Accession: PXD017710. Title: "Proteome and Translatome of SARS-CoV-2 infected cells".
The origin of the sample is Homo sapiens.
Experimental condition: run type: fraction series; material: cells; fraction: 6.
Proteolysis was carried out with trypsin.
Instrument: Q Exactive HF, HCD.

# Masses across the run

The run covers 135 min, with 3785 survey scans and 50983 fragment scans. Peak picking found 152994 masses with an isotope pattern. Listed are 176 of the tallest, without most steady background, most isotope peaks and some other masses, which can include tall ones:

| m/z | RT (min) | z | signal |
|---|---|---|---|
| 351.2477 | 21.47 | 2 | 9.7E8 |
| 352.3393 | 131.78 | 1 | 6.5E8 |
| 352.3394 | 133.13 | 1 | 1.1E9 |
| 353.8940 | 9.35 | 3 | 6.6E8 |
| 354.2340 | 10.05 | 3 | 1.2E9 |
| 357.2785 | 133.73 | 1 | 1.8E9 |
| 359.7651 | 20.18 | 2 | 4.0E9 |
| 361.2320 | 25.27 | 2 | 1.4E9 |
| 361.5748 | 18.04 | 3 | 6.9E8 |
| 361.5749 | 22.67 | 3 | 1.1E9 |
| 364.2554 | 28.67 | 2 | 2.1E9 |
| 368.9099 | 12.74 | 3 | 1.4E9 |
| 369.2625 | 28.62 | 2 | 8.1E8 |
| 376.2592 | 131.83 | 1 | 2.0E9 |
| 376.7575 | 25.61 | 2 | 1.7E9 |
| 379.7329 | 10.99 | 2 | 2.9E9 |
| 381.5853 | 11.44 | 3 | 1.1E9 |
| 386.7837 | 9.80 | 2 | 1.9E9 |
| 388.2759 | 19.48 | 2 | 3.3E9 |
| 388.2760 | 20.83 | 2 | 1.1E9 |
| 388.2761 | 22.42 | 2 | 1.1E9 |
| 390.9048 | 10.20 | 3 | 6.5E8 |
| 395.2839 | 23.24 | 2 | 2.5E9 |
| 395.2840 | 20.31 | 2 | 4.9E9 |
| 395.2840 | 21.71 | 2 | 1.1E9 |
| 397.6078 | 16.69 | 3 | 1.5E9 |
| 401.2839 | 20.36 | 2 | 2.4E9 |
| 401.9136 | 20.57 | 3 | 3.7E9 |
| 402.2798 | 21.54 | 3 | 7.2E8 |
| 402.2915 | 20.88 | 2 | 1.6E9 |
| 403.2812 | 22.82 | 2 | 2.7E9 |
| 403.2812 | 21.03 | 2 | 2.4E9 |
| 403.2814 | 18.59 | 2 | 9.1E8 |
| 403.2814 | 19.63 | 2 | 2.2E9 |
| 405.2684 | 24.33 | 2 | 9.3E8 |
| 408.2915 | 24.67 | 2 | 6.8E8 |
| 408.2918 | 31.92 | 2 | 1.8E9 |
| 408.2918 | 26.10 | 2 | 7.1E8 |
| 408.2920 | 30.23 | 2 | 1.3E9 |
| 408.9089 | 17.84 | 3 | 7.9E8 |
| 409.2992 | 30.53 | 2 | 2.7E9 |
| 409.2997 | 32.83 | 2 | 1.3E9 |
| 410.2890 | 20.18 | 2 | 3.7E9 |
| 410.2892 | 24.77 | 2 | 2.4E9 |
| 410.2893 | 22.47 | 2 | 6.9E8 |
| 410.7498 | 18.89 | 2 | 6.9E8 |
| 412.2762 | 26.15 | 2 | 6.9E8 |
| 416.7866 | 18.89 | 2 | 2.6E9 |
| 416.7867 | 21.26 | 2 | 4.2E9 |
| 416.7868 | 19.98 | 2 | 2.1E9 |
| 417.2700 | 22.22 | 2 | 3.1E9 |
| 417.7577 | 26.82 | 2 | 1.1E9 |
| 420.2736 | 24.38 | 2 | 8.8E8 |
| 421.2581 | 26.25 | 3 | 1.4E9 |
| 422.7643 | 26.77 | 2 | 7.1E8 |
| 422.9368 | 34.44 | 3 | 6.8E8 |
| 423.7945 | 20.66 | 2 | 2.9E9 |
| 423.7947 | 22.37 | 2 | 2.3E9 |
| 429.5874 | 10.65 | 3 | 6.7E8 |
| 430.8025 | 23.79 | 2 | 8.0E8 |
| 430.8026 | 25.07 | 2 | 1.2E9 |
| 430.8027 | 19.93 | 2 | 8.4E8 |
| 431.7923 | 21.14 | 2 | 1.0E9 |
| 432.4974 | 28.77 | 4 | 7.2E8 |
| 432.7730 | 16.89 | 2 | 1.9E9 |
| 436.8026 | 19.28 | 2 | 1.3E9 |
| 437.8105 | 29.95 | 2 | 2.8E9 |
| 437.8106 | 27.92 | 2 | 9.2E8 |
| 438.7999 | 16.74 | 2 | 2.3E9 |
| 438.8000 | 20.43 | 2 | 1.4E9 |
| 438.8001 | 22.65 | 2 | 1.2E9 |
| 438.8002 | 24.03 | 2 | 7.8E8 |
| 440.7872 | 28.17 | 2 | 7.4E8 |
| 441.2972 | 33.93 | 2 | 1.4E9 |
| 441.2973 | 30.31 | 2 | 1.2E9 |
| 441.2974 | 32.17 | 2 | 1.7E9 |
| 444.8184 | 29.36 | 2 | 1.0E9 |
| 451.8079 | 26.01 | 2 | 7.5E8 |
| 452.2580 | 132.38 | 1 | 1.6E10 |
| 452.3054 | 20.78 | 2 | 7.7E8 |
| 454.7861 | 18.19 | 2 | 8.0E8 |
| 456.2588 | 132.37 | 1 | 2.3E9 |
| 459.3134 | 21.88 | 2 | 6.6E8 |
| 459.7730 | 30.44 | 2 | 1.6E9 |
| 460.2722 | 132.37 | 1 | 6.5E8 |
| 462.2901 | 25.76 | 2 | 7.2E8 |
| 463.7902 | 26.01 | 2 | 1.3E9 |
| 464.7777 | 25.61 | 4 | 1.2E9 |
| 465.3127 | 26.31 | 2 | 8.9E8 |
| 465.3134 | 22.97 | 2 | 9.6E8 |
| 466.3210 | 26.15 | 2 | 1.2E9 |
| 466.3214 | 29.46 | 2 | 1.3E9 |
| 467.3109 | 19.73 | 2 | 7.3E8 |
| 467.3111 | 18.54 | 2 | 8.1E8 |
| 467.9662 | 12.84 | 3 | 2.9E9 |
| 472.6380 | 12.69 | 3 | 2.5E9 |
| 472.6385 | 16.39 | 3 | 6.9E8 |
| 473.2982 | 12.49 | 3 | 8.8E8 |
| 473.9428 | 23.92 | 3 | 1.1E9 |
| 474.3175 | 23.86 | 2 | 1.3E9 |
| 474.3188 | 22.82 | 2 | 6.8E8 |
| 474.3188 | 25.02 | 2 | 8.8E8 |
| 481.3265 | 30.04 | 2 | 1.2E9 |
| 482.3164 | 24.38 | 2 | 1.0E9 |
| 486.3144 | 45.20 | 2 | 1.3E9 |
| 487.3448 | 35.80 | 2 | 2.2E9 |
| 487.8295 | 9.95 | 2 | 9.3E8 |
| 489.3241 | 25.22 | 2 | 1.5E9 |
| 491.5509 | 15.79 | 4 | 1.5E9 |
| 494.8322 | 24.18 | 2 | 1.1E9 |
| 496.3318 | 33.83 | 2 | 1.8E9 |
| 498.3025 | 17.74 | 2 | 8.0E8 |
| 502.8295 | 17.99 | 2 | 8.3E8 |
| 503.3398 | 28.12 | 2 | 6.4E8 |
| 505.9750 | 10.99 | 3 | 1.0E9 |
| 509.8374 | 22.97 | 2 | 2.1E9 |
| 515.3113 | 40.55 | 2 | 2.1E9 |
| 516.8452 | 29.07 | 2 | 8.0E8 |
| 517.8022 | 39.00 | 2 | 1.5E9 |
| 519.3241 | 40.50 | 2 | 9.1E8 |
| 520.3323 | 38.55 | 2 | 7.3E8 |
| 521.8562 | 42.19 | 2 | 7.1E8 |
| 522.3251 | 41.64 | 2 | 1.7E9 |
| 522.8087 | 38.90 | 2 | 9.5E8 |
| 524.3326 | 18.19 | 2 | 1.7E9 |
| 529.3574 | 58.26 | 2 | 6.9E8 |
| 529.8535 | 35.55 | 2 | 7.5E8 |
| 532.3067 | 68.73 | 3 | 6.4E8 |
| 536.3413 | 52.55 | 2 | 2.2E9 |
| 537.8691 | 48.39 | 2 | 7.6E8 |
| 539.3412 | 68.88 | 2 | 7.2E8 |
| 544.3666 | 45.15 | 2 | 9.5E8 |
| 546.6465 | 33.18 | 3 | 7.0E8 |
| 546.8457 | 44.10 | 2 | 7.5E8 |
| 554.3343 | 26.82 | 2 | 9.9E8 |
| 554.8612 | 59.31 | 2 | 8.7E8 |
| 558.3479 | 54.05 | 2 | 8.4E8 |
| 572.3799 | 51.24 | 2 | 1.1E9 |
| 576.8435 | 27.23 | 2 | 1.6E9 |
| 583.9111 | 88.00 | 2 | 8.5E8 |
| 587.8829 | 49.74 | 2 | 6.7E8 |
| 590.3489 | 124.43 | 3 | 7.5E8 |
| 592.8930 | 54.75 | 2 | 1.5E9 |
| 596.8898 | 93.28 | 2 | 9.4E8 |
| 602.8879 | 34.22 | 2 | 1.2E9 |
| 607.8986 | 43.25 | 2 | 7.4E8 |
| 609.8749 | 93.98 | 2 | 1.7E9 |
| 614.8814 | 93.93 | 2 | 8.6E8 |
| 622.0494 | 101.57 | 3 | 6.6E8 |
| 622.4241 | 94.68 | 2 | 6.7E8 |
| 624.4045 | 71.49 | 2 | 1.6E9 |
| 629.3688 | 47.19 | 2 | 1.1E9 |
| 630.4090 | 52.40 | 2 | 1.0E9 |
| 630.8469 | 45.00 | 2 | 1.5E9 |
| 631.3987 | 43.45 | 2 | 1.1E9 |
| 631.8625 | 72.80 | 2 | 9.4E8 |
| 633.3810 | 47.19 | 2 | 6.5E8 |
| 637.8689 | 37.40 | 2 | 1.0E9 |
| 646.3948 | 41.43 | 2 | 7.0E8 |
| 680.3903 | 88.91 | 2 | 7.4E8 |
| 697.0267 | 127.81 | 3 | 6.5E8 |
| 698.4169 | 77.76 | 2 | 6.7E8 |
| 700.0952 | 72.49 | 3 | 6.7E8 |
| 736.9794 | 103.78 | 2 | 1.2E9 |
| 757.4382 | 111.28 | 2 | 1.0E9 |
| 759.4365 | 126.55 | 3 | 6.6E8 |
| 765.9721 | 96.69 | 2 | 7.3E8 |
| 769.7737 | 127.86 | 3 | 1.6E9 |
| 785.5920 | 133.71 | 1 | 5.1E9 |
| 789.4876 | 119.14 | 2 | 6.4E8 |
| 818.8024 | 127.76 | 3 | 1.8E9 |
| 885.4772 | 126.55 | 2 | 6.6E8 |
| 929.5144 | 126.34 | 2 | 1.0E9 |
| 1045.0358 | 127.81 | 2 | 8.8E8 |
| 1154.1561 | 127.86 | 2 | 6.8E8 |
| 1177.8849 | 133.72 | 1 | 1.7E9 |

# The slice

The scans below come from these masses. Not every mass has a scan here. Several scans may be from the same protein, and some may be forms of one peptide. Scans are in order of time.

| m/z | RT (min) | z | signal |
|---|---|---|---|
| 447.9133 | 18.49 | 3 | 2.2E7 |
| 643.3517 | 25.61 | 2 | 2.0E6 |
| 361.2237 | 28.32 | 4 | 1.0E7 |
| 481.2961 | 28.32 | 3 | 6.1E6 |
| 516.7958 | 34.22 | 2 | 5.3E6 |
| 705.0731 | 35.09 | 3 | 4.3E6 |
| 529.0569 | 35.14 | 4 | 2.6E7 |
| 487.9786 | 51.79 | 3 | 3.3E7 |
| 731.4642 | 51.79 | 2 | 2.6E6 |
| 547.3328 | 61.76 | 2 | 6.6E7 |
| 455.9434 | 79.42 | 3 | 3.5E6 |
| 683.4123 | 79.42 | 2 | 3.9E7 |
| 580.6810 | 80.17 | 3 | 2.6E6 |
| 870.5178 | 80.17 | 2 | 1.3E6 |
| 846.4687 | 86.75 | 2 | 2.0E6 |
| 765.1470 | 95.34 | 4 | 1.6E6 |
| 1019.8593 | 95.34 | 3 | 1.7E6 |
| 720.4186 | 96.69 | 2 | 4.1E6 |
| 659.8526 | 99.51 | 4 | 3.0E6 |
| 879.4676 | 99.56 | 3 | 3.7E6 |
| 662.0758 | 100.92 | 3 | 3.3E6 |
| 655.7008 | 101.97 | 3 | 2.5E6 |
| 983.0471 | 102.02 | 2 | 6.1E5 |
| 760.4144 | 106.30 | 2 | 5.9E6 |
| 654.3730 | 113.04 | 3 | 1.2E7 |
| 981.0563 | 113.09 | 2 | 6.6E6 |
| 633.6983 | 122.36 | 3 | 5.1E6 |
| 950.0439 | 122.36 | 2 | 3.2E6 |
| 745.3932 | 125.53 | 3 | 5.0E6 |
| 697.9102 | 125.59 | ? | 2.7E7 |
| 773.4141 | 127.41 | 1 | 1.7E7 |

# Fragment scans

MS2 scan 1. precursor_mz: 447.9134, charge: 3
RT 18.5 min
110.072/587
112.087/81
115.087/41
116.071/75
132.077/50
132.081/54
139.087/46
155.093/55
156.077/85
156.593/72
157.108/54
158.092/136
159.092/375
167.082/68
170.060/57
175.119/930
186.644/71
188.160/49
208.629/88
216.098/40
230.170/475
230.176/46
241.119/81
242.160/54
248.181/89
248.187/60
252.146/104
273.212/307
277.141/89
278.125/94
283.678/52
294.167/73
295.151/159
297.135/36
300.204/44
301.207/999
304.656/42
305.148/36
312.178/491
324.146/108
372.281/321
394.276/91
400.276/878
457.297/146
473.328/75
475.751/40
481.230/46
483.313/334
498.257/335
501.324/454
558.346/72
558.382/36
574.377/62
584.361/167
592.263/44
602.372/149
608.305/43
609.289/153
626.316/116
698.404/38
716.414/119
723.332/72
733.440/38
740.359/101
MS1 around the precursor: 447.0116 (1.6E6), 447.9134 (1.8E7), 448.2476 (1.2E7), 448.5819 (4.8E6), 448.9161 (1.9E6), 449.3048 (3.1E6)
Candidates:
1) (tmt)-AVTTNQWHR [near certain]
From: SEC23-interacting protein (SEC23IP, Q9Y6Y8)
Interpreted peaks: 175.119 -> y1 | 312.178 -> y2 | 156.593 -> y2++ | 498.257 -> y3 | 626.316 -> y4 | 740.359 -> y5 | 301.207 -> b1 | 400.276 -> b2 | 501.324 -> b3 | 602.372 -> b4 | 716.414 -> b5 | 157.108 -> y1-H2O | 158.092 -> y1-NH3 | 294.167 -> y2-H2O | 295.151 -> y2-NH3 | 481.230 -> y3-NH3 | 241.119 -> y3-NH3++ | 608.305 -> y4-H2O | 609.289 -> y4-NH3 | 305.148 -> y4-NH3++ | 723.332 -> y5-NH3 | 483.313 -> b3-H2O | 584.361 -> b4-H2O | 698.404 -> b5-H2O | 273.212 -> a1 | 372.281 -> a2 | 473.328 -> a3 | 574.377 -> a4 | 216.098 -> int TN | 324.146 -> int WH | 110.072 -> imm(H) | 112.087 -> imm(R-NH3) | 159.092 -> imm(W) | 230.170 -> tag ion

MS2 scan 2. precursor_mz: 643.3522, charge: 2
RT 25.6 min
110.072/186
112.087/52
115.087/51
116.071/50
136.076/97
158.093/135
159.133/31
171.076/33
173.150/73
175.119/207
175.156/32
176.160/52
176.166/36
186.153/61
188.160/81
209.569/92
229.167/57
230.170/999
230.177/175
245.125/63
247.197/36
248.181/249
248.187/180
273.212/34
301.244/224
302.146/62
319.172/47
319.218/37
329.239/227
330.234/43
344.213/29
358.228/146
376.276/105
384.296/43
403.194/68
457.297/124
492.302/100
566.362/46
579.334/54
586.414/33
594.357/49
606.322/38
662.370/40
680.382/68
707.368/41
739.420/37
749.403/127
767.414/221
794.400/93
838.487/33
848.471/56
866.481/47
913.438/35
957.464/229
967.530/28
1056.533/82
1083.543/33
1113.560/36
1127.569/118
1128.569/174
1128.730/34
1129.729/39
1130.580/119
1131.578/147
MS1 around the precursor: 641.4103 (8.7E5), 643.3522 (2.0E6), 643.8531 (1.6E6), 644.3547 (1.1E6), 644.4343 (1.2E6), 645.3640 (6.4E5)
Candidates:
1) (tmt)-VYSTSVTGSR [near certain]
From: SH3 domain-binding glutamic acid-rich-like protein 3 (SH3BGRL3, Q9H299)
Interpreted peaks: 175.119 -> y1 | 319.172 -> y3 | 606.322 -> y6 | 707.368 -> y7 | 794.400 -> y8 | 957.464 -> y9 | 329.239 -> b1 | 492.302 -> b2 | 579.334 -> b3 | 680.382 -> b4 | 767.414 -> b5 | 866.481 -> b6 | 967.530 -> b7 | 158.093 -> y1-NH3 | 245.125 -> y2-NH3 | 302.146 -> y3-NH3 | 403.194 -> y4-NH3 | 662.370 -> b4-H2O | 749.403 -> b5-H2O | 848.471 -> b6-H2O | 301.244 -> a1 | 739.420 -> a5 | 838.487 -> a6 | 112.087 -> imm(R-NH3) | 136.076 -> imm(Y) | 230.170 -> tag ion

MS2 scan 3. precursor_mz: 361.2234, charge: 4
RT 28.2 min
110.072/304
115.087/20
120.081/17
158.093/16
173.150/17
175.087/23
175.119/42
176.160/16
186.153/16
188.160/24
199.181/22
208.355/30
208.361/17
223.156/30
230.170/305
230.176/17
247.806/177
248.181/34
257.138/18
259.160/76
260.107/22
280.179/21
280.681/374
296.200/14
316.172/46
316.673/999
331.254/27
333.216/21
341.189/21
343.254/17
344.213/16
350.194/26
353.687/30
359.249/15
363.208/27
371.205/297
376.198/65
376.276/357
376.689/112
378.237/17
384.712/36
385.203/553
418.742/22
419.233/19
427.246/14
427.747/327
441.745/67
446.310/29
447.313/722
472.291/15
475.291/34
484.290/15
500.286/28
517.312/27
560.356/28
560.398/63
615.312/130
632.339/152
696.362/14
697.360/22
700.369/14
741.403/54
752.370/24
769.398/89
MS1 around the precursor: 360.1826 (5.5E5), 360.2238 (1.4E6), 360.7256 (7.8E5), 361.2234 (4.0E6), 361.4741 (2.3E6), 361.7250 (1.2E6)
Candidates:
1) (tmt)-MRDHLIAK(tmt) [near certain]
From: Signal recognition particle receptor subunit alpha (SRPRA, P08240)
Interpreted peaks: 376.276 -> y1 | 447.313 -> y2 | 560.398 -> y3 | 517.312 -> b2 | 259.160 -> b2++ | 632.339 -> b3 | 316.673 -> b3++ | 769.398 -> b4 | 385.203 -> b4++ | 257.138 -> b4+++ | 441.745 -> b5++ | 359.249 -> y1-NH3 | 500.286 -> b2-NH3 | 615.312 -> b3-NH3 | 752.370 -> b4-NH3 | 376.198 -> b4-H2O++ | 376.689 -> b4-NH3++ | 333.216 -> a1 | 741.403 -> a4 | 110.072 -> imm(H) | 230.170 -> tag ion

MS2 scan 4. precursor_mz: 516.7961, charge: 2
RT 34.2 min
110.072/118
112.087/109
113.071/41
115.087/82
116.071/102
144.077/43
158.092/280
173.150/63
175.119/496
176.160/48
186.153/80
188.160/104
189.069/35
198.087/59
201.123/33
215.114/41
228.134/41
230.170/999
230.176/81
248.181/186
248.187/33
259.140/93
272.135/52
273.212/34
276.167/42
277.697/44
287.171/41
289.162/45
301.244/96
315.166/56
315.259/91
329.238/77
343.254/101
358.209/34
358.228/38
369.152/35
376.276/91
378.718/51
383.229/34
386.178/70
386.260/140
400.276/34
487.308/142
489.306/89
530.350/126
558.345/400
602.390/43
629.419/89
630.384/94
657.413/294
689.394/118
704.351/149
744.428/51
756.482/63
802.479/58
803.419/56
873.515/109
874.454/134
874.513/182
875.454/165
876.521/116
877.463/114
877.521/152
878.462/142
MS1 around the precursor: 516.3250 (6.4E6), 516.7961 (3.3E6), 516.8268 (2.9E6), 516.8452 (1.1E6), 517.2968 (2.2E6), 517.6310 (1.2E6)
Candidates:
1) (tmt)-VGMLNGGR [near certain]
From: SEC23-interacting protein (SEC23IP, Q9Y6Y8)
Interpreted peaks: 175.119 -> y1 | 289.162 -> y3 | 704.351 -> y7 | 329.238 -> b1 | 386.260 -> b2 | 630.384 -> b4 | 744.428 -> b5 | 158.092 -> y1-NH3 | 215.114 -> y2-NH3 | 272.135 -> y3-NH3 | 386.178 -> y4-NH3 | 301.244 -> a1 | 489.306 -> a3 | 602.390 -> a4 | 112.087 -> imm(R-NH3) | 230.170 -> tag ion
Another precursor seems to contribute: (tmt)-LGSAVVTR, 2+, precursor 516.32. Ions: 276.167 -> y2 | 400.276 -> b2 | 487.308 -> b3 | 558.345 -> b4 | 657.413 -> b5 | 689.394 -> y7 | 756.482 -> b6

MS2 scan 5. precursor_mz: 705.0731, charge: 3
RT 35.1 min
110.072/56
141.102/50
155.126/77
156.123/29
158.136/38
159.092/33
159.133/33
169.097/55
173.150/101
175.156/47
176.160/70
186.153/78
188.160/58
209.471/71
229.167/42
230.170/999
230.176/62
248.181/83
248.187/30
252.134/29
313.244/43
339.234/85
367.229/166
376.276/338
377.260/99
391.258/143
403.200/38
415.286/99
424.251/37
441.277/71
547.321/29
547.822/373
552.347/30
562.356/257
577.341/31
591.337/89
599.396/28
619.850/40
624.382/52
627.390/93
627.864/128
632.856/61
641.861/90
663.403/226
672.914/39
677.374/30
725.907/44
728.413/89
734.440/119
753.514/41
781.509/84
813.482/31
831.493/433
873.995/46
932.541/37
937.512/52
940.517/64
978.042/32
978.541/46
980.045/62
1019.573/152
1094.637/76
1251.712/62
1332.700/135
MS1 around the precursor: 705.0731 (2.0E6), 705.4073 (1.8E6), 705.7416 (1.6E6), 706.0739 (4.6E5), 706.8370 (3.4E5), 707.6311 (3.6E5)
Candidates:
1) (tmt)-HGK(tmt)PTDSTPATWK(tmt) [near certain]
From: H/ACA ribonucleoprotein complex subunit DKC1 (DKC1, O60832)
Interpreted peaks: 376.276 -> y1 | 562.356 -> y2 | 663.403 -> y3 | 734.440 -> y4 | 831.493 -> y5 | 932.541 -> y6 | 1019.573 -> y7 | 1332.700 -> y10 | 873.995 -> y12++ | 367.229 -> b1 | 424.251 -> b2 | 781.509 -> b3 | 391.258 -> b3++ | 1094.637 -> b6 | 547.822 -> b6++ | 591.337 -> b7++ | 641.861 -> b8++ | 725.907 -> b10++ | 813.482 -> y5-H2O | 632.856 -> b8-H2O++ | 339.234 -> a1 | 753.514 -> a3 | 141.102 -> int PA-CO | 169.097 -> int PA | 415.286 -> int GK(tmt) | 110.072 -> imm(H) | 159.092 -> imm(W) | 230.170 -> tag ion

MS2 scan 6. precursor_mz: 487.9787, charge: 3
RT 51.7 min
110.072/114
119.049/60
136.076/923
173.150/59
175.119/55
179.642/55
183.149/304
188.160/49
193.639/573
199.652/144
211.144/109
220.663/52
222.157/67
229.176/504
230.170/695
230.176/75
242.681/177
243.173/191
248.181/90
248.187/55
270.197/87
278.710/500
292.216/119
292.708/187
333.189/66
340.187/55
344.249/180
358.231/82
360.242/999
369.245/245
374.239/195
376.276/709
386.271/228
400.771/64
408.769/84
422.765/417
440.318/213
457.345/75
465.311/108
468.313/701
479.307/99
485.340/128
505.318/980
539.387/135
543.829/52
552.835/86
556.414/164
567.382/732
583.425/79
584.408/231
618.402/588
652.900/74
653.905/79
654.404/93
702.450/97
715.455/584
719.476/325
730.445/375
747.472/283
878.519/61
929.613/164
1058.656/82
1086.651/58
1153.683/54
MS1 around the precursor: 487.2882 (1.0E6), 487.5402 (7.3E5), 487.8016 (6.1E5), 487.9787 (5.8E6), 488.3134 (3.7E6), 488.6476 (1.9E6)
Candidates:
1) (tmt)-RVVYPLEK(tmt) [near certain]
From: H/ACA ribonucleoprotein complex subunit DKC1 (DKC1, O60832)
Interpreted peaks: 376.276 -> y1 | 505.318 -> y2 | 618.402 -> y3 | 715.455 -> y4 | 358.231 -> y4++ | 878.519 -> y5 | 386.271 -> b1 | 193.639 -> b1++ | 485.340 -> b2 | 243.173 -> b2++ | 584.408 -> b3 | 292.708 -> b3++ | 747.472 -> b4 | 374.239 -> b4++ | 422.765 -> b5++ | 479.307 -> b6++ | 1086.651 -> b7 | 543.829 -> b7++ | 468.313 -> b2-NH3 | 567.382 -> b3-NH3 | 730.445 -> b4-NH3 | 457.345 -> a2 | 556.414 -> a3 | 719.476 -> a4 | 1058.656 -> a7 | 183.149 -> int PL-CO | 211.144 -> int PL | 340.187 -> int PLE | 136.076 -> imm(Y) | 230.170 -> tag ion

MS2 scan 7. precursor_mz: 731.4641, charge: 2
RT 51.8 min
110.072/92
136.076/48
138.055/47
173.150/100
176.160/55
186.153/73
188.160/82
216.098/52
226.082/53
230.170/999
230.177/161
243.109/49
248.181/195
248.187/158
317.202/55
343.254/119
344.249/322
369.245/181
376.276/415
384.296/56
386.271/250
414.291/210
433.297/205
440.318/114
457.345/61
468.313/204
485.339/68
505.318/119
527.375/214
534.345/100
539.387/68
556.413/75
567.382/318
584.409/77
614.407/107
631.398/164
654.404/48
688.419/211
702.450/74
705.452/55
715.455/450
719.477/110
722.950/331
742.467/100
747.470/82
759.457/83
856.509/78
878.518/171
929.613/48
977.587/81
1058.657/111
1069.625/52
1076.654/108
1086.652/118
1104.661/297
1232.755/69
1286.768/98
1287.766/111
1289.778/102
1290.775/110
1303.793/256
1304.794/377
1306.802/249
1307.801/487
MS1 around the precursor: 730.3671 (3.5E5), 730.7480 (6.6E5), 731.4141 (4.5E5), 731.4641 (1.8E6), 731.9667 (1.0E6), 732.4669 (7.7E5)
The same neutral mass as scan 6, at another charge and at about the same time. The peaks in common include scan 6's b2, b3, b4, b7, y1, y2, y4 and y5.
Candidates:
1) (tmt)-RVVYPLEK(tmt) [near certain]
From: H/ACA ribonucleoprotein complex subunit DKC1 (DKC1, O60832)
Interpreted peaks: 376.276 -> y1 | 505.318 -> y2 | 715.455 -> y4 | 878.518 -> y5 | 977.587 -> y6 | 1076.654 -> y7 | 386.271 -> b1 | 485.339 -> b2 | 584.409 -> b3 | 747.470 -> b4 | 1086.652 -> b7 | 468.313 -> b2-NH3 | 567.382 -> b3-NH3 | 1069.625 -> b7-NH3 | 457.345 -> a2 | 556.413 -> a3 | 719.477 -> a4 | 1058.657 -> a7 | 722.950 -> parent-NH3++ | 136.076 -> imm(Y) | 230.170 -> tag ion

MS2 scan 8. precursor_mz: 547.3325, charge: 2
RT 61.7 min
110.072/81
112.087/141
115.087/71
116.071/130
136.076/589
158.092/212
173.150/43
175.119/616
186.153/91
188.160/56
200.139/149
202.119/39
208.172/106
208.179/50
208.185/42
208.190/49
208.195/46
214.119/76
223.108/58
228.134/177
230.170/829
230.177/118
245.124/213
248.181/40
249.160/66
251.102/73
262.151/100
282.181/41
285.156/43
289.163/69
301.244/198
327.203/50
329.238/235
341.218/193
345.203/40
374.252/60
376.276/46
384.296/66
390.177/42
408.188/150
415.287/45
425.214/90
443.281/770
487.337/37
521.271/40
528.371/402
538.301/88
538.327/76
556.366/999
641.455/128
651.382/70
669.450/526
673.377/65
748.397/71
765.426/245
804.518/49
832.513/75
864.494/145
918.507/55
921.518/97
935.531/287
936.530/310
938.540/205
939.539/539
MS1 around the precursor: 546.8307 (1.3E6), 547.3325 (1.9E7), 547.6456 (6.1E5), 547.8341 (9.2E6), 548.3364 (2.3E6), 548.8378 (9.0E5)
Candidates:
1) (tmt)-VNLLYSR [near certain]
From: Delta(3,5)-Delta(2,4)-dienoyl-CoA isomerase, mitochondrial (ECH1, Q13011)
Interpreted peaks: 175.119 -> y1 | 262.151 -> y2 | 425.214 -> y3 | 538.301 -> y4 | 651.382 -> y5 | 765.426 -> y6 | 329.238 -> b1 | 443.281 -> b2 | 556.366 -> b3 | 669.450 -> b4 | 832.513 -> b5 | 158.092 -> y1-NH3 | 245.124 -> y2-NH3 | 408.188 -> y3-NH3 | 521.271 -> y4-NH3 | 748.397 -> y6-NH3 | 301.244 -> a1 | 415.287 -> a2 | 528.371 -> a3 | 641.455 -> a4 | 804.518 -> a5 | 538.327 -> parent-H2O++ | 200.139 -> int NL-CO | 223.108 -> int YS-CO | 228.134 -> int NL | 251.102 -> int YS | 341.218 -> int NLL | 112.087 -> imm(R-NH3) | 136.076 -> imm(Y) | 230.170 -> tag ion

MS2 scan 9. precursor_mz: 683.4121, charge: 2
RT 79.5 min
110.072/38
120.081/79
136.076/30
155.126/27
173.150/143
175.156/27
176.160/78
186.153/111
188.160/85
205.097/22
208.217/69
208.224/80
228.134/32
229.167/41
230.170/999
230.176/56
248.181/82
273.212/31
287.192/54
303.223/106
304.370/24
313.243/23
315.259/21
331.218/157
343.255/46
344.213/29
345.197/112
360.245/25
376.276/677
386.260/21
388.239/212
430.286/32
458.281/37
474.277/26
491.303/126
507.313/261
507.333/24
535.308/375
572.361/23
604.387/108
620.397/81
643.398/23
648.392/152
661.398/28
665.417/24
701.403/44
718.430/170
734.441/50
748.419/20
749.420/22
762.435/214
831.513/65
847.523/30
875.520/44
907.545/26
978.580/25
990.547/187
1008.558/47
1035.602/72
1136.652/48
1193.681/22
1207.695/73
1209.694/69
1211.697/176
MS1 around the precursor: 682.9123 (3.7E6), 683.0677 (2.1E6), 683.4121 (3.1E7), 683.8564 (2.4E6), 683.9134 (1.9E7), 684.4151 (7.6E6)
Candidates:
1) (tmt)-TGFINLDK(tmt) [near certain]
From: H/ACA ribonucleoprotein complex subunit DKC1 (DKC1, O60832)
Interpreted peaks: 376.276 -> y1 | 491.303 -> y2 | 604.387 -> y3 | 718.430 -> y4 | 831.513 -> y5 | 978.580 -> y6 | 1035.602 -> y7 | 331.218 -> b1 | 388.239 -> b2 | 535.308 -> b3 | 648.392 -> b4 | 762.435 -> b5 | 875.520 -> b6 | 990.547 -> b7 | 474.277 -> y2-NH3 | 701.403 -> y4-NH3 | 303.223 -> a1 | 360.245 -> a2 | 507.313 -> a3 | 620.397 -> a4 | 734.441 -> a5 | 847.523 -> a6 | 205.097 -> int GF | 228.134 -> int IN | 120.081 -> imm(F) | 230.170 -> tag ion

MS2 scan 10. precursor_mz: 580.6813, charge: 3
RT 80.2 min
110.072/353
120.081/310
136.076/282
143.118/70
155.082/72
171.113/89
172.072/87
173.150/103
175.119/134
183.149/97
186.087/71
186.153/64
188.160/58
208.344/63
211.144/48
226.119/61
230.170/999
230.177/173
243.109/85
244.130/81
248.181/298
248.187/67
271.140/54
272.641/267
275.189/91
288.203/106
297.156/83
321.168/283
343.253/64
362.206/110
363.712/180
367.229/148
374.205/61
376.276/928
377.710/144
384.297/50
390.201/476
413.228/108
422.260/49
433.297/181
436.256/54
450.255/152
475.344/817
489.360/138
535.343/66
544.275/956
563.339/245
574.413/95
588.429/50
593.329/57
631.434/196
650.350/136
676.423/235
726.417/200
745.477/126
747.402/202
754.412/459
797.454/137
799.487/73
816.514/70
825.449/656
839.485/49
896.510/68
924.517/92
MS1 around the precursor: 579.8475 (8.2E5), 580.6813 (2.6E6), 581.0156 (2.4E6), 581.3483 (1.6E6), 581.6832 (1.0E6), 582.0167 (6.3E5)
Candidates:
1) (tmt)-C(cam)PGPLAVANGVVK(tmt) [near certain]
From: SEC23-interacting protein (SEC23IP, Q9Y6Y8)
Interpreted peaks: 376.276 -> y1 | 475.344 -> y2 | 574.413 -> y3 | 631.434 -> y4 | 745.477 -> y5 | 816.514 -> y6 | 390.201 -> b1 | 544.275 -> b3 | 754.412 -> b5 | 825.449 -> b6 | 924.517 -> b7 | 799.487 -> y6-NH3 | 362.206 -> a1 | 726.417 -> a5 | 797.454 -> a6 | 143.118 -> int AV-CO | 155.082 -> int PG | 171.113 -> int AV | 172.072 -> int NG | 183.149 -> int PL-CO | 186.087 -> int AN | 211.144 -> int PL | 243.109 -> int ANG | 271.140 -> int NGV | 436.256 -> int PGPLA | 230.170 -> tag ion

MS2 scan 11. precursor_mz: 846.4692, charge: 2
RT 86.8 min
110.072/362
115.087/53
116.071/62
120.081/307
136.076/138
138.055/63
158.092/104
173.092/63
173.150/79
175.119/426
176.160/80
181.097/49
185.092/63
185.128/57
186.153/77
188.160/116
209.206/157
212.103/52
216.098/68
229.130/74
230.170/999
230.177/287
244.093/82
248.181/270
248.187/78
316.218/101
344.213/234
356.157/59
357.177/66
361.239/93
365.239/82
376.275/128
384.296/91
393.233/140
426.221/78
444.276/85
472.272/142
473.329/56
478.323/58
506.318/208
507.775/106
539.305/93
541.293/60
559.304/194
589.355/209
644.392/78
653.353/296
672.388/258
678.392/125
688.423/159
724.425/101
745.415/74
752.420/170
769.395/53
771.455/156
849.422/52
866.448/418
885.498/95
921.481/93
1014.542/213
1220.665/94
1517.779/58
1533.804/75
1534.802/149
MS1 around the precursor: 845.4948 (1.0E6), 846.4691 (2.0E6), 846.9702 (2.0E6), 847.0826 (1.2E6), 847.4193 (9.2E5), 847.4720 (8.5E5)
Candidates:
1) (tmt)-NQSLVNELAFTAR [near certain]
From: Delta(3,5)-Delta(2,4)-dienoyl-CoA isomerase, mitochondrial (ECH1, Q13011)
Interpreted peaks: 175.119 -> y1 | 678.392 -> y6 | 921.481 -> y8 | 1220.665 -> y11 | 344.213 -> b1 | 472.272 -> b2 | 559.304 -> b3 | 672.388 -> b4 | 771.455 -> b5 | 885.498 -> b6 | 1014.542 -> b7 | 158.092 -> y1-NH3 | 229.130 -> y2-NH3 | 541.293 -> b3-H2O | 316.218 -> a1 | 444.276 -> a2 | 644.392 -> a4 | 357.177 -> int NEL | 120.081 -> imm(F) | 230.170 -> tag ion

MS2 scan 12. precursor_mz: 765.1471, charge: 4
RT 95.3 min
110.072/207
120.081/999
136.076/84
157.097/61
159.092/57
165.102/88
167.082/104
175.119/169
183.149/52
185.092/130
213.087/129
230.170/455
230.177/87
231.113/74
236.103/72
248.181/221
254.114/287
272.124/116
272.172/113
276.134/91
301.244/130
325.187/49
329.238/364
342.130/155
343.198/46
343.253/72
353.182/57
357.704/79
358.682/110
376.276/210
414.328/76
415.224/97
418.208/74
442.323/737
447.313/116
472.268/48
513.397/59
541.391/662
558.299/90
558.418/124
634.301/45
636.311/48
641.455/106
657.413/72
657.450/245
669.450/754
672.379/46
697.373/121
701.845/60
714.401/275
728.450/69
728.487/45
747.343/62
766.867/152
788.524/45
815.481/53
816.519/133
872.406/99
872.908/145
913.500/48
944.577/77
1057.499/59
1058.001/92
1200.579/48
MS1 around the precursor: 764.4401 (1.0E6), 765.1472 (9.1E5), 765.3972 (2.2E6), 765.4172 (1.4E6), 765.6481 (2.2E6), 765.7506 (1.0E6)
Candidates:
1) (tmt)-VIVQFQPSSVPDEWGTTQDGQTRPR [near certain]
From: SEC23-interacting protein (SEC23IP, Q9Y6Y8)
Interpreted peaks: 175.119 -> y1 | 272.172 -> y2 | 714.401 -> y6 | 357.704 -> y6++ | 701.845 -> y12++ | 872.406 -> y15++ | 1057.499 -> y19++ | 329.238 -> b1 | 442.323 -> b2 | 541.391 -> b3 | 669.450 -> b4 | 816.519 -> b5 | 944.577 -> b6 | 697.373 -> y6-NH3 | 301.244 -> a1 | 414.328 -> a2 | 513.397 -> a3 | 641.455 -> a4 | 788.524 -> a5 | 157.097 -> int PS-CO | 167.082 -> int PS-H2O | 185.092 -> int PS | 213.087 -> int PD | 254.114 -> int PSS-H2O | 272.124 -> int PSS | 276.134 -> int QF | 342.130 -> int PDE | 120.081 -> imm(F) | 159.092 -> imm(W) | 230.170 -> tag ion | 872.908 -> y15++ iso1 | 1058.001 -> y19++ iso1

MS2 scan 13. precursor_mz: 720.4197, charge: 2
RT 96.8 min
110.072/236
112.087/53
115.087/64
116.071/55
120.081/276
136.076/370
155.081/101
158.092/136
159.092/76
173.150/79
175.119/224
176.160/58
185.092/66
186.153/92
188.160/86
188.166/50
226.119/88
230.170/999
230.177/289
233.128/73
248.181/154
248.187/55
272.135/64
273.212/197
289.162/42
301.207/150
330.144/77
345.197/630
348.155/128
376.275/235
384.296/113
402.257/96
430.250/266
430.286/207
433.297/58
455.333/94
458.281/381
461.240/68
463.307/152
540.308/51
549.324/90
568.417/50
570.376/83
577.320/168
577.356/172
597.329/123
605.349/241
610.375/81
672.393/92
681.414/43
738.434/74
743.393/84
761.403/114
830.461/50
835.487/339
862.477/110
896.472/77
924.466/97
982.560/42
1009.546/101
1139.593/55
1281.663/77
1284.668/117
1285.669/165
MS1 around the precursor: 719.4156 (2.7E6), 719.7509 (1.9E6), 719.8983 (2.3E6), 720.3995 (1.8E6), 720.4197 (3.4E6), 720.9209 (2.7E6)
Candidates:
1) (tmt)-DLFPGAFSK(tmt) [near certain]
From: GPI ethanolamine phosphate transferase 3, catalytic subunit (PIGO, Q8TEQ8)
Interpreted peaks: 376.275 -> y1 | 463.307 -> y2 | 610.375 -> y3 | 681.414 -> y4 | 738.434 -> y5 | 835.487 -> y6 | 982.560 -> y7 | 345.197 -> b1 | 458.281 -> b2 | 605.349 -> b3 | 830.461 -> b6 | 430.286 -> a2 | 577.356 -> a3 | 226.119 -> int PGA | 120.081 -> imm(F) | 230.170 -> tag ion

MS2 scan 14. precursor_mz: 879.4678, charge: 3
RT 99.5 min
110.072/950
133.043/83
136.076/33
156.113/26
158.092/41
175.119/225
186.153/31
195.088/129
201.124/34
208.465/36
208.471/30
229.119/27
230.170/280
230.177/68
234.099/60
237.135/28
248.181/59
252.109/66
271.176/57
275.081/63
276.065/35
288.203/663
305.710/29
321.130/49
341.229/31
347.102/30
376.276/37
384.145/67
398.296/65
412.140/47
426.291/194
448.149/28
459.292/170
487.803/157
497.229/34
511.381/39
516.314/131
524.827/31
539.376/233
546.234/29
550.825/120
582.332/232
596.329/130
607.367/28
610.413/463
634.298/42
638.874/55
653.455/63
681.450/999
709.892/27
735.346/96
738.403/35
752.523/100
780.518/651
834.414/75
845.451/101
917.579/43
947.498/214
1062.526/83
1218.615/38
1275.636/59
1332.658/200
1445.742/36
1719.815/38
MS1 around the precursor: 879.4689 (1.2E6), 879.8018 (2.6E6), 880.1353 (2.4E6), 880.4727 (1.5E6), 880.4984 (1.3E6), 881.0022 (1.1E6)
Candidates:
1) (tmt)-PVIAAVHGGC(cam)IGGGVDLVTAC(cam)DIR [near certain]
From: Delta(3,5)-Delta(2,4)-dienoyl-CoA isomerase, mitochondrial (ECH1, Q13011)
Interpreted peaks: 175.119 -> y1 | 288.203 -> y2 | 634.298 -> y5 | 735.346 -> y6 | 834.414 -> y7 | 947.498 -> y8 | 1062.526 -> y9 | 1218.615 -> y11 | 1275.636 -> y12 | 1332.658 -> y13 | 1445.742 -> y14 | 1719.815 -> y17 | 426.291 -> b2 | 539.376 -> b3 | 610.413 -> b4 | 681.450 -> b5 | 780.518 -> b6 | 917.579 -> b7 | 459.292 -> b7++ | 487.803 -> b8++ | 516.314 -> b9++ | 596.329 -> b10++ | 709.892 -> b13++ | 738.403 -> b14++ | 845.451 -> b16++ | 158.092 -> y1-NH3 | 271.176 -> y2-NH3 | 546.234 -> y4-NH3 | 398.296 -> a2 | 511.381 -> a3 | 653.455 -> a5 | 752.523 -> a6 | 195.088 -> int HG | 201.124 -> int VT | 229.119 -> int DL | 237.135 -> int VH | 252.109 -> int HGG | 275.081 -> int GGC(cam) | 276.065 -> int C(cam)D | 347.102 -> int AC(cam)D | 412.140 -> int HGGC(cam) | 448.149 -> int TAC(cam)D | 110.072 -> imm(H) | 133.043 -> imm(C(cam)) | 230.170 -> tag ion

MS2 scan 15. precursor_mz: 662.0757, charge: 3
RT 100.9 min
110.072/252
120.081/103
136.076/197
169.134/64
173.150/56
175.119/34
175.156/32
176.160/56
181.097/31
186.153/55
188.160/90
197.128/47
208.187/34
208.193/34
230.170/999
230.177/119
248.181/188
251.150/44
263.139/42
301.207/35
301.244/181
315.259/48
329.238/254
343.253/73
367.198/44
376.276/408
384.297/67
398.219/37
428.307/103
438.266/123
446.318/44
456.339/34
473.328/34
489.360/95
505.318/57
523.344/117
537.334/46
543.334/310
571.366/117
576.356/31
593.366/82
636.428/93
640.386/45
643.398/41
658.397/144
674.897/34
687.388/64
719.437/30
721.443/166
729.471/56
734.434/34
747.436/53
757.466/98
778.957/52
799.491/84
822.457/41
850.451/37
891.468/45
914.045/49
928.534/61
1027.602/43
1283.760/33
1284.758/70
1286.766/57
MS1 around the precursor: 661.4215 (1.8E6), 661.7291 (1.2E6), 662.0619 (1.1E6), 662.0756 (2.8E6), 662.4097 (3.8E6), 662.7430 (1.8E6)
Candidates:
1) (tmt)-VVN(deam)GK(tmt)VEYFLK(tmt) [near certain]
From: Chromobox protein homolog 3 (CBX3, Q13185)
Interpreted peaks: 376.276 -> y1 | 489.360 -> y2 | 636.428 -> y3 | 799.491 -> y4 | 928.534 -> y5 | 1027.602 -> y6 | 721.443 -> y8++ | 778.957 -> y9++ | 329.238 -> b1 | 428.307 -> b2 | 543.334 -> b3 | 593.366 -> b7++ | 674.897 -> b8++ | 301.244 -> a1 | 643.398 -> int GK(tmt)VE | 120.081 -> imm(F) | 136.076 -> imm(Y) | 230.170 -> tag ion

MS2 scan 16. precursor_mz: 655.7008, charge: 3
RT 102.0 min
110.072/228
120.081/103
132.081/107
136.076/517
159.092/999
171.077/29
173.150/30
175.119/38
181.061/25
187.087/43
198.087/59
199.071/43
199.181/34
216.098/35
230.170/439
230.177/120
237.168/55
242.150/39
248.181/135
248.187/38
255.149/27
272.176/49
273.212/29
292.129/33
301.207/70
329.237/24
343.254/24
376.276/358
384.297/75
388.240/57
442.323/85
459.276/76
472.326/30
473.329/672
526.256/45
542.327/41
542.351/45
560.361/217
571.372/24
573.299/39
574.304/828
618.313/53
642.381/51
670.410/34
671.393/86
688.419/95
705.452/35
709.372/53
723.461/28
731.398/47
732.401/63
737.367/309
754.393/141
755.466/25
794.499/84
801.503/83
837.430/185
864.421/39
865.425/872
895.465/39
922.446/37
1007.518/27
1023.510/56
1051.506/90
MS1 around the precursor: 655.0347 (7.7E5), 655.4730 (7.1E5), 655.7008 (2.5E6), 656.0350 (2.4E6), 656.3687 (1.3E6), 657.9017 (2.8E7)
Candidates:
1) (tmt)-ASADYQWLLQSPK(tmt) [near certain]
From: GPI ethanolamine phosphate transferase 3, catalytic subunit (PIGO, Q8TEQ8)
Interpreted peaks: 376.276 -> y1 | 473.329 -> y2 | 237.168 -> y2++ | 560.361 -> y3 | 688.419 -> y4 | 801.503 -> y5 | 301.207 -> b1 | 388.240 -> b2 | 459.276 -> b3 | 574.304 -> b4 | 737.367 -> b5 | 865.425 -> b6 | 1051.506 -> b7 | 542.351 -> y3-H2O | 670.410 -> y4-H2O | 671.393 -> y4-NH3 | 542.327 -> y7-NH3++ | 273.212 -> a1 | 709.372 -> a5 | 837.430 -> a6 | 1023.510 -> a7 | 198.087 -> int QS-H2O | 216.098 -> int QS | 242.150 -> int LQ | 292.129 -> int YQ | 136.076 -> imm(Y) | 159.092 -> imm(W) | 230.170 -> tag ion

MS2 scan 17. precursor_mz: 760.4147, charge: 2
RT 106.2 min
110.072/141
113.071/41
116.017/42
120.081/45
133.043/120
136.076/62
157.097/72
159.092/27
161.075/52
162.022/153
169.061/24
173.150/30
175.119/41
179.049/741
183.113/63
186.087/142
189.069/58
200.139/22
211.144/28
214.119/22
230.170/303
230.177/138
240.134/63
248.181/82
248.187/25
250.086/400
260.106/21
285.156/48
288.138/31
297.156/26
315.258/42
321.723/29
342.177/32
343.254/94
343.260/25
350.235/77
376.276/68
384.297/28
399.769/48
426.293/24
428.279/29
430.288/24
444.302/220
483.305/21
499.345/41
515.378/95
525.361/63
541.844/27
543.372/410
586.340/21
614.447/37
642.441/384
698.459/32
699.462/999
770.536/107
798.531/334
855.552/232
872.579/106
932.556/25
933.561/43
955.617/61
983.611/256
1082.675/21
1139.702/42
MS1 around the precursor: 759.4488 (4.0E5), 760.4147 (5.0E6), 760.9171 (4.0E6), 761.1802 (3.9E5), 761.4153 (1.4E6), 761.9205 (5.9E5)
Candidates:
1) (tmt)-ITVVGVGQVGMAC(cam) [near certain]
From: L-lactate dehydrogenase B chain (LDHB, P07195)
Interpreted peaks: 179.049 -> y1 | 250.086 -> y2 | 343.254 -> b1 | 444.302 -> b2 | 543.372 -> b3 | 642.441 -> b4 | 699.462 -> b5 | 798.531 -> b6 | 855.552 -> b7 | 983.611 -> b8 | 1082.675 -> b9 | 1139.702 -> b10 | 426.293 -> b2-H2O | 525.361 -> b3-H2O | 315.258 -> a1 | 515.378 -> a3 | 614.447 -> a4 | 770.536 -> a6 | 955.617 -> a8 | 157.097 -> int VG | 161.075 -> int GM-CO | 186.087 -> int GQ | 189.069 -> int GM | 214.119 -> int GVG | 260.106 -> int GMA | 285.156 -> int VGQ | 288.138 -> int VGM | 342.177 -> int GVGQ | 133.043 -> imm(C(cam)) | 230.170 -> tag ion

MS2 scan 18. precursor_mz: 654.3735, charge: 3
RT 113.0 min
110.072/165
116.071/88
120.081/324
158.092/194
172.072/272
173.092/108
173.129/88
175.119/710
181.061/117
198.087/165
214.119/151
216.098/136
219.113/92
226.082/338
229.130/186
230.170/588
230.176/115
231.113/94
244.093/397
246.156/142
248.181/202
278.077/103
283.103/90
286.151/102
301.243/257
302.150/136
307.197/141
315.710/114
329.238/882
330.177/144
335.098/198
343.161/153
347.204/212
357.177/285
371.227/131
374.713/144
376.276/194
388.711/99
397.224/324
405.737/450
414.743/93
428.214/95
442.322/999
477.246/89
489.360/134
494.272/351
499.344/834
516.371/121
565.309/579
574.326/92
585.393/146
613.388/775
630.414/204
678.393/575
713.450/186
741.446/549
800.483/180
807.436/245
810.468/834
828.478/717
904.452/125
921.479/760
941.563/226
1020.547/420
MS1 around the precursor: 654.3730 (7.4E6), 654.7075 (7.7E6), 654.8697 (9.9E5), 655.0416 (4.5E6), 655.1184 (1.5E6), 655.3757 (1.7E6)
Compared with scan 11, this peptide measures about 269.17 Da heavier. Shared peaks include scan 11's y1, y6 and y8. Shifted by that mass: that scan's b1 to 613.388 (b4 here), b2 to 741.446 (b5 here), b3 to 828.478 (b6 here), b4 to 941.563 (b7 here).
Candidates:
1) (tmt)-VIGNQSLVNELAFTAR [near certain]
From: Delta(3,5)-Delta(2,4)-dienoyl-CoA isomerase, mitochondrial (ECH1, Q13011)
Interpreted peaks: 175.119 -> y1 | 246.156 -> y2 | 347.204 -> y3 | 494.272 -> y4 | 565.309 -> y5 | 678.393 -> y6 | 807.436 -> y7 | 921.479 -> y8 | 1020.547 -> y9 | 329.238 -> b1 | 442.322 -> b2 | 499.344 -> b3 | 613.388 -> b4 | 741.446 -> b5 | 828.478 -> b6 | 941.563 -> b7 | 158.092 -> y1-NH3 | 229.130 -> y2-NH3 | 330.177 -> y3-NH3 | 477.246 -> y4-NH3 | 904.452 -> y8-NH3 | 810.468 -> b6-H2O | 301.243 -> a1 | 585.393 -> a4 | 713.450 -> a5 | 800.483 -> a6 | 172.072 -> int GN | 173.092 -> int TA | 198.087 -> int QS-H2O | 214.119 -> int VN | 216.098 -> int QS | 219.113 -> int AF | 226.082 -> int NE-H2O | 244.093 -> int NE | 343.161 -> int VNE | 357.177 -> int NEL | 428.214 -> int NELA | 120.081 -> imm(F) | 230.170 -> tag ion

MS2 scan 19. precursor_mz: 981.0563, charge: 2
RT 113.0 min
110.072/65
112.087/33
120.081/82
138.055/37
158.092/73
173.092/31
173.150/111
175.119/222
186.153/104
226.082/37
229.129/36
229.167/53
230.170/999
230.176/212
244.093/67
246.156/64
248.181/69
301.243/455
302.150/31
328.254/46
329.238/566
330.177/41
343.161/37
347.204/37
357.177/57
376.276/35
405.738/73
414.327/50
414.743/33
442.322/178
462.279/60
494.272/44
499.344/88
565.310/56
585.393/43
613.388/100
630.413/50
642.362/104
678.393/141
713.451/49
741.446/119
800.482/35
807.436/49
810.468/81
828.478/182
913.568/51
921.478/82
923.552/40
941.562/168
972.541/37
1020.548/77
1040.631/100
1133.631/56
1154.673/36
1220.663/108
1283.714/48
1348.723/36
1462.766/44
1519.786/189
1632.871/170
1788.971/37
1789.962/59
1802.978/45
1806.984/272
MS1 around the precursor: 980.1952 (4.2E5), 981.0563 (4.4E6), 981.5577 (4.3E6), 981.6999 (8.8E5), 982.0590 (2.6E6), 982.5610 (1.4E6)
The same neutral mass as scan 18, at another charge and at about the same time. Recurring here: scan 18's y2, y3, y4, y5, y6, y7, y8 and y9.
Candidates:
1) (tmt)-VIGNQSLVNELAFTAR [near certain]
From: Delta(3,5)-Delta(2,4)-dienoyl-CoA isomerase, mitochondrial (ECH1, Q13011)
Interpreted peaks: 175.119 -> y1 | 246.156 -> y2 | 347.204 -> y3 | 494.272 -> y4 | 565.310 -> y5 | 678.393 -> y6 | 807.436 -> y7 | 921.478 -> y8 | 1020.548 -> y9 | 1133.631 -> y10 | 1220.663 -> y11 | 1348.723 -> y12 | 1462.766 -> y13 | 1519.786 -> y14 | 1632.871 -> y15 | 329.238 -> b1 | 442.322 -> b2 | 499.344 -> b3 | 613.388 -> b4 | 741.446 -> b5 | 828.478 -> b6 | 941.562 -> b7 | 1040.631 -> b8 | 1154.673 -> b9 | 1283.714 -> b10 | 158.092 -> y1-NH3 | 229.129 -> y2-NH3 | 330.177 -> y3-NH3 | 810.468 -> b6-H2O | 923.552 -> b7-H2O | 301.243 -> a1 | 414.327 -> a2 | 585.393 -> a4 | 713.451 -> a5 | 800.482 -> a6 | 913.568 -> a7 | 972.541 -> parent-NH3++ | 173.092 -> int TA | 226.082 -> int NE-H2O | 244.093 -> int NE | 343.161 -> int VNE | 357.177 -> int NEL | 112.087 -> imm(R-NH3) | 120.081 -> imm(F) | 230.170 -> tag ion

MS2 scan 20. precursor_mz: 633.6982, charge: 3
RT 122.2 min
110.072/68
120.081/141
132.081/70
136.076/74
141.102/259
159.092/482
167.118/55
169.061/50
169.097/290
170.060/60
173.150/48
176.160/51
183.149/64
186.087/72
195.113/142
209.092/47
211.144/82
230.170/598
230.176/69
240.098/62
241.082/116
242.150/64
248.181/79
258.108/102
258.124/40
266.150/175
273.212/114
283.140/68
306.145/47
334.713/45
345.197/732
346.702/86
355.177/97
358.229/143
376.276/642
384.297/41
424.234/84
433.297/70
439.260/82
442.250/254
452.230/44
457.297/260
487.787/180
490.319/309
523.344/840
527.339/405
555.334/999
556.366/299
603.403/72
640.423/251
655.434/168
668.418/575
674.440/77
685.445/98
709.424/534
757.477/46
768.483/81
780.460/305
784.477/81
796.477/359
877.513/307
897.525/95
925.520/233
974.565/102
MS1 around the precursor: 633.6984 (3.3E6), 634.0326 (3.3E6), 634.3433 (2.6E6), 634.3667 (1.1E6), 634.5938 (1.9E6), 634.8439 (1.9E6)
Candidates:
1) (tmt)-DPLLQEPPAWFK(tmt) [near certain]
From: Sigma intracellular receptor 2 (TMEM97, Q5BJF2)
Interpreted peaks: 376.276 -> y1 | 523.344 -> y2 | 709.424 -> y3 | 780.460 -> y4 | 877.513 -> y5 | 439.260 -> y5++ | 974.565 -> y6 | 487.787 -> y6++ | 345.197 -> b1 | 442.250 -> b2 | 555.334 -> b3 | 668.418 -> b4 | 796.477 -> b5 | 925.520 -> b6 | 346.702 -> y3-NH3++ | 527.339 -> a3 | 640.423 -> a4 | 768.483 -> a5 | 897.525 -> a6 | 141.102 -> int PA-CO | 167.118 -> int PP-CO | 169.097 -> int PA | 183.149 -> int PL-CO | 195.113 -> int PP | 211.144 -> int PL | 240.098 -> int QE-H2O | 242.150 -> int LQ | 258.108 -> int QE | 258.124 -> int AW | 266.150 -> int PPA | 355.177 -> int PAW | 452.230 -> int PPAW | 120.081 -> imm(F) | 159.092 -> imm(W) | 230.170 -> tag ion

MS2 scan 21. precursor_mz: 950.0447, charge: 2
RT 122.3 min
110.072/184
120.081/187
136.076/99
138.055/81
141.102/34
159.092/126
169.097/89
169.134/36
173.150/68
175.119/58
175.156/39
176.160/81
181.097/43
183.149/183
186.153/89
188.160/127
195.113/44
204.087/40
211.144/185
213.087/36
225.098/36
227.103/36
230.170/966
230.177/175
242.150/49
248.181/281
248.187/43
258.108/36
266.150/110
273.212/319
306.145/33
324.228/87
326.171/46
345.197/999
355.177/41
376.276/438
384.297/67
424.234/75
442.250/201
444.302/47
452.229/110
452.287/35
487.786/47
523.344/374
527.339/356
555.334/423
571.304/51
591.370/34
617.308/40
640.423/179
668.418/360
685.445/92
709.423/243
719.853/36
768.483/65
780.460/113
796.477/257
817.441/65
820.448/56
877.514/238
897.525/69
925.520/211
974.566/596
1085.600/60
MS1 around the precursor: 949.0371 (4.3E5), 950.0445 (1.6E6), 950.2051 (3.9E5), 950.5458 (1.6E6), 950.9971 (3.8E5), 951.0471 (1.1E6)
Same neutral mass as scan 20, in a different charge state and at about the same time. The peaks in common include that scan's b6, y1, y2, y3, y4, y5, y6 and y6++.
Candidates:
1) (tmt)-DPLLQEPPAWFK(tmt) [near certain]
From: Sigma intracellular receptor 2 (TMEM97, Q5BJF2)
Interpreted peaks: 376.276 -> y1 | 523.344 -> y2 | 709.423 -> y3 | 780.460 -> y4 | 877.514 -> y5 | 974.566 -> y6 | 487.786 -> y6++ | 345.197 -> b1 | 442.250 -> b2 | 555.334 -> b3 | 668.418 -> b4 | 796.477 -> b5 | 925.520 -> b6 | 1085.600 -> y7-H2O | 424.234 -> b2-H2O | 527.339 -> a3 | 640.423 -> a4 | 768.483 -> a5 | 897.525 -> a6 | 141.102 -> int PA-CO | 169.097 -> int PA | 183.149 -> int PL-CO | 195.113 -> int PP | 211.144 -> int PL | 227.103 -> int EP | 242.150 -> int LQ | 258.108 -> int QE | 266.150 -> int PPA | 324.228 -> int PLL | 355.177 -> int PAW | 452.229 -> int PPAW | 452.287 -> int PLLQ | 120.081 -> imm(F) | 159.092 -> imm(W) | 230.170 -> tag ion

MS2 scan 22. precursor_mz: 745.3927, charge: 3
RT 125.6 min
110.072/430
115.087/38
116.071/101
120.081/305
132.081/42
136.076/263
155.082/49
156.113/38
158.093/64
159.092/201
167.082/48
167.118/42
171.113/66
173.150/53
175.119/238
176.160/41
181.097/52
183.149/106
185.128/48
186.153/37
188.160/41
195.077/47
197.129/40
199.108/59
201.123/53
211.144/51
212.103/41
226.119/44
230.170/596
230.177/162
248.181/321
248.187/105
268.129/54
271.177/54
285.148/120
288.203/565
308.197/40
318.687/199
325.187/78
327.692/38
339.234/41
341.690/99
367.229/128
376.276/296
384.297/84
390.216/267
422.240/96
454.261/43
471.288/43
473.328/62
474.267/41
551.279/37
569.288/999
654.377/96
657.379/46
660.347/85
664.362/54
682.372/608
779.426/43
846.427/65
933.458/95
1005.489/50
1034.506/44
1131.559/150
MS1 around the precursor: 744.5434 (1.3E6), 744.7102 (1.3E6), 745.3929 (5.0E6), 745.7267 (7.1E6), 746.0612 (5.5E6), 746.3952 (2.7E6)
Candidates:
1) (tmt)-HSDLPPLNPTSWWADLR [near certain]
From: Protein spinster homolog 1 (SPNS1, Q9H2V7)
Interpreted peaks: 175.119 -> y1 | 288.203 -> y2 | 474.267 -> y4 | 660.347 -> y5 | 846.427 -> y6 | 933.458 -> y7 | 1034.506 -> y8 | 1131.559 -> y9 | 367.229 -> b1 | 454.261 -> b2 | 569.288 -> b3 | 285.148 -> b3++ | 682.372 -> b4 | 341.690 -> b4++ | 779.426 -> b5 | 390.216 -> b5++ | 158.093 -> y1-NH3 | 271.177 -> y2-NH3 | 551.279 -> b3-H2O | 664.362 -> b4-H2O | 339.234 -> a1 | 654.377 -> a4 | 171.113 -> int PT-CO | 181.097 -> int PT-H2O | 183.149 -> int LP-CO | 199.108 -> int PT | 211.144 -> int LP | 212.103 -> int NP | 308.197 -> int LPP | 325.187 -> int PLN | 422.240 -> int PPLN | 110.072 -> imm(H) | 159.092 -> imm(W) | 230.170 -> tag ion

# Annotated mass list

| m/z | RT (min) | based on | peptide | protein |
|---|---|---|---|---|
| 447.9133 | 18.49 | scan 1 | (tmt)-AVTTNQWHR | SEC23IP |
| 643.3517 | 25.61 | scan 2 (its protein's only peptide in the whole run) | (tmt)-VYSTSVTGSR | SH3BGRL3 (rests on one peptide) |
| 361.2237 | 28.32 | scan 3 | (tmt)-MRDHLIAK(tmt) | SRPRA |
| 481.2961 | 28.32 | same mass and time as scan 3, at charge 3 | (tmt)-MRDHLIAK(tmt) | SRPRA |
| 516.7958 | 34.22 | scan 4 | (tmt)-VGMLNGGR | SEC23IP |
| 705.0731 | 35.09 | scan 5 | (tmt)-HGK(tmt)PTDSTPATWK(tmt) | DKC1 |
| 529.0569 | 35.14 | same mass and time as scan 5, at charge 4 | (tmt)-HGK(tmt)PTDSTPATWK(tmt) | DKC1 |
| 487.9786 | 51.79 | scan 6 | (tmt)-RVVYPLEK(tmt) | DKC1 |
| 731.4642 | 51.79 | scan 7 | (tmt)-RVVYPLEK(tmt) | DKC1 |
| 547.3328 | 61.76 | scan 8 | (tmt)-VNLLYSR | ECH1 |
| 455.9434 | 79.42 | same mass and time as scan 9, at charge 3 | (tmt)-TGFINLDK(tmt) | DKC1 |
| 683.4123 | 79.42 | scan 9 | (tmt)-TGFINLDK(tmt) | DKC1 |
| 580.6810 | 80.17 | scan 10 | (tmt)-C(cam)PGPLAVANGVVK(tmt) | SEC23IP |
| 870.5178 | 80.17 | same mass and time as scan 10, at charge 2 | (tmt)-C(cam)PGPLAVANGVVK(tmt) | SEC23IP |
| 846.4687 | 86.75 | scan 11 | (tmt)-NQSLVNELAFTAR | ECH1 |
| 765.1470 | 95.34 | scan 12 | (tmt)-VIVQFQPSSVPDEWGTTQDGQTRPR | SEC23IP |
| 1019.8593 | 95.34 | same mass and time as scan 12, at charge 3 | (tmt)-VIVQFQPSSVPDEWGTTQDGQTRPR | SEC23IP |
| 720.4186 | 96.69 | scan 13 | (tmt)-DLFPGAFSK(tmt) | PIGO |
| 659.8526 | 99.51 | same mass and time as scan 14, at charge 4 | (tmt)-PVIAAVHGGC(cam)IGGGVDLVTAC(cam)DIR | ECH1 |
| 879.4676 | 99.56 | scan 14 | (tmt)-PVIAAVHGGC(cam)IGGGVDLVTAC(cam)DIR | ECH1 |
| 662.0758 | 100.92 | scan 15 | (tmt)-VVN(deam)GK(tmt)VEYFLK(tmt) | CBX3 |
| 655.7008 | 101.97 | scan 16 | (tmt)-ASADYQWLLQSPK(tmt) | PIGO |
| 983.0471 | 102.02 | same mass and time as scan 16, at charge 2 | (tmt)-ASADYQWLLQSPK(tmt) | PIGO |
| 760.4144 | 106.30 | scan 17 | (tmt)-ITVVGVGQVGMAC(cam) | LDHB |
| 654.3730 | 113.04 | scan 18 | (tmt)-VIGNQSLVNELAFTAR | ECH1 |
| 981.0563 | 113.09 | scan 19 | (tmt)-VIGNQSLVNELAFTAR | ECH1 |
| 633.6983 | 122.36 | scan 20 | (tmt)-DPLLQEPPAWFK(tmt) | TMEM97 |
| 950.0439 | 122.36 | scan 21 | (tmt)-DPLLQEPPAWFK(tmt) | TMEM97 |
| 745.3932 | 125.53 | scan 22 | (tmt)-HSDLPPLNPTSWWADLR | SPNS1 |
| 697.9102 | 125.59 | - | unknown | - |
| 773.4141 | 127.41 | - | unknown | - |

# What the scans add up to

- Scans 1, 4, 10 and 12: 4 peptides of SEC23-interacting protein (SEC23IP, Q9Y6Y8). These scans cover residues 373-381, 398-422, 604-616 and 939-946 of its 1000 residues.
- Scans 5, 6, 7 and 9: 3 peptides of H/ACA ribonucleoprotein complex subunit DKC1 (DKC1, O60832). These scans cover residues 89-96, 284-291 and 401-413 of its 514 residues.
- Scans 8, 11, 14, 18 and 19: 4 peptides of Delta(3,5)-Delta(2,4)-dienoyl-CoA isomerase, mitochondrial (ECH1, Q13011). These scans cover residues 162-185, 215-230 and 277-283 of its 328 residues.
- Scans 13 and 16: 2 peptides of GPI ethanolamine phosphate transferase 3, catalytic subunit (PIGO, Q8TEQ8). These scans cover residues 184-192 and 403-415 of its 1089 residues.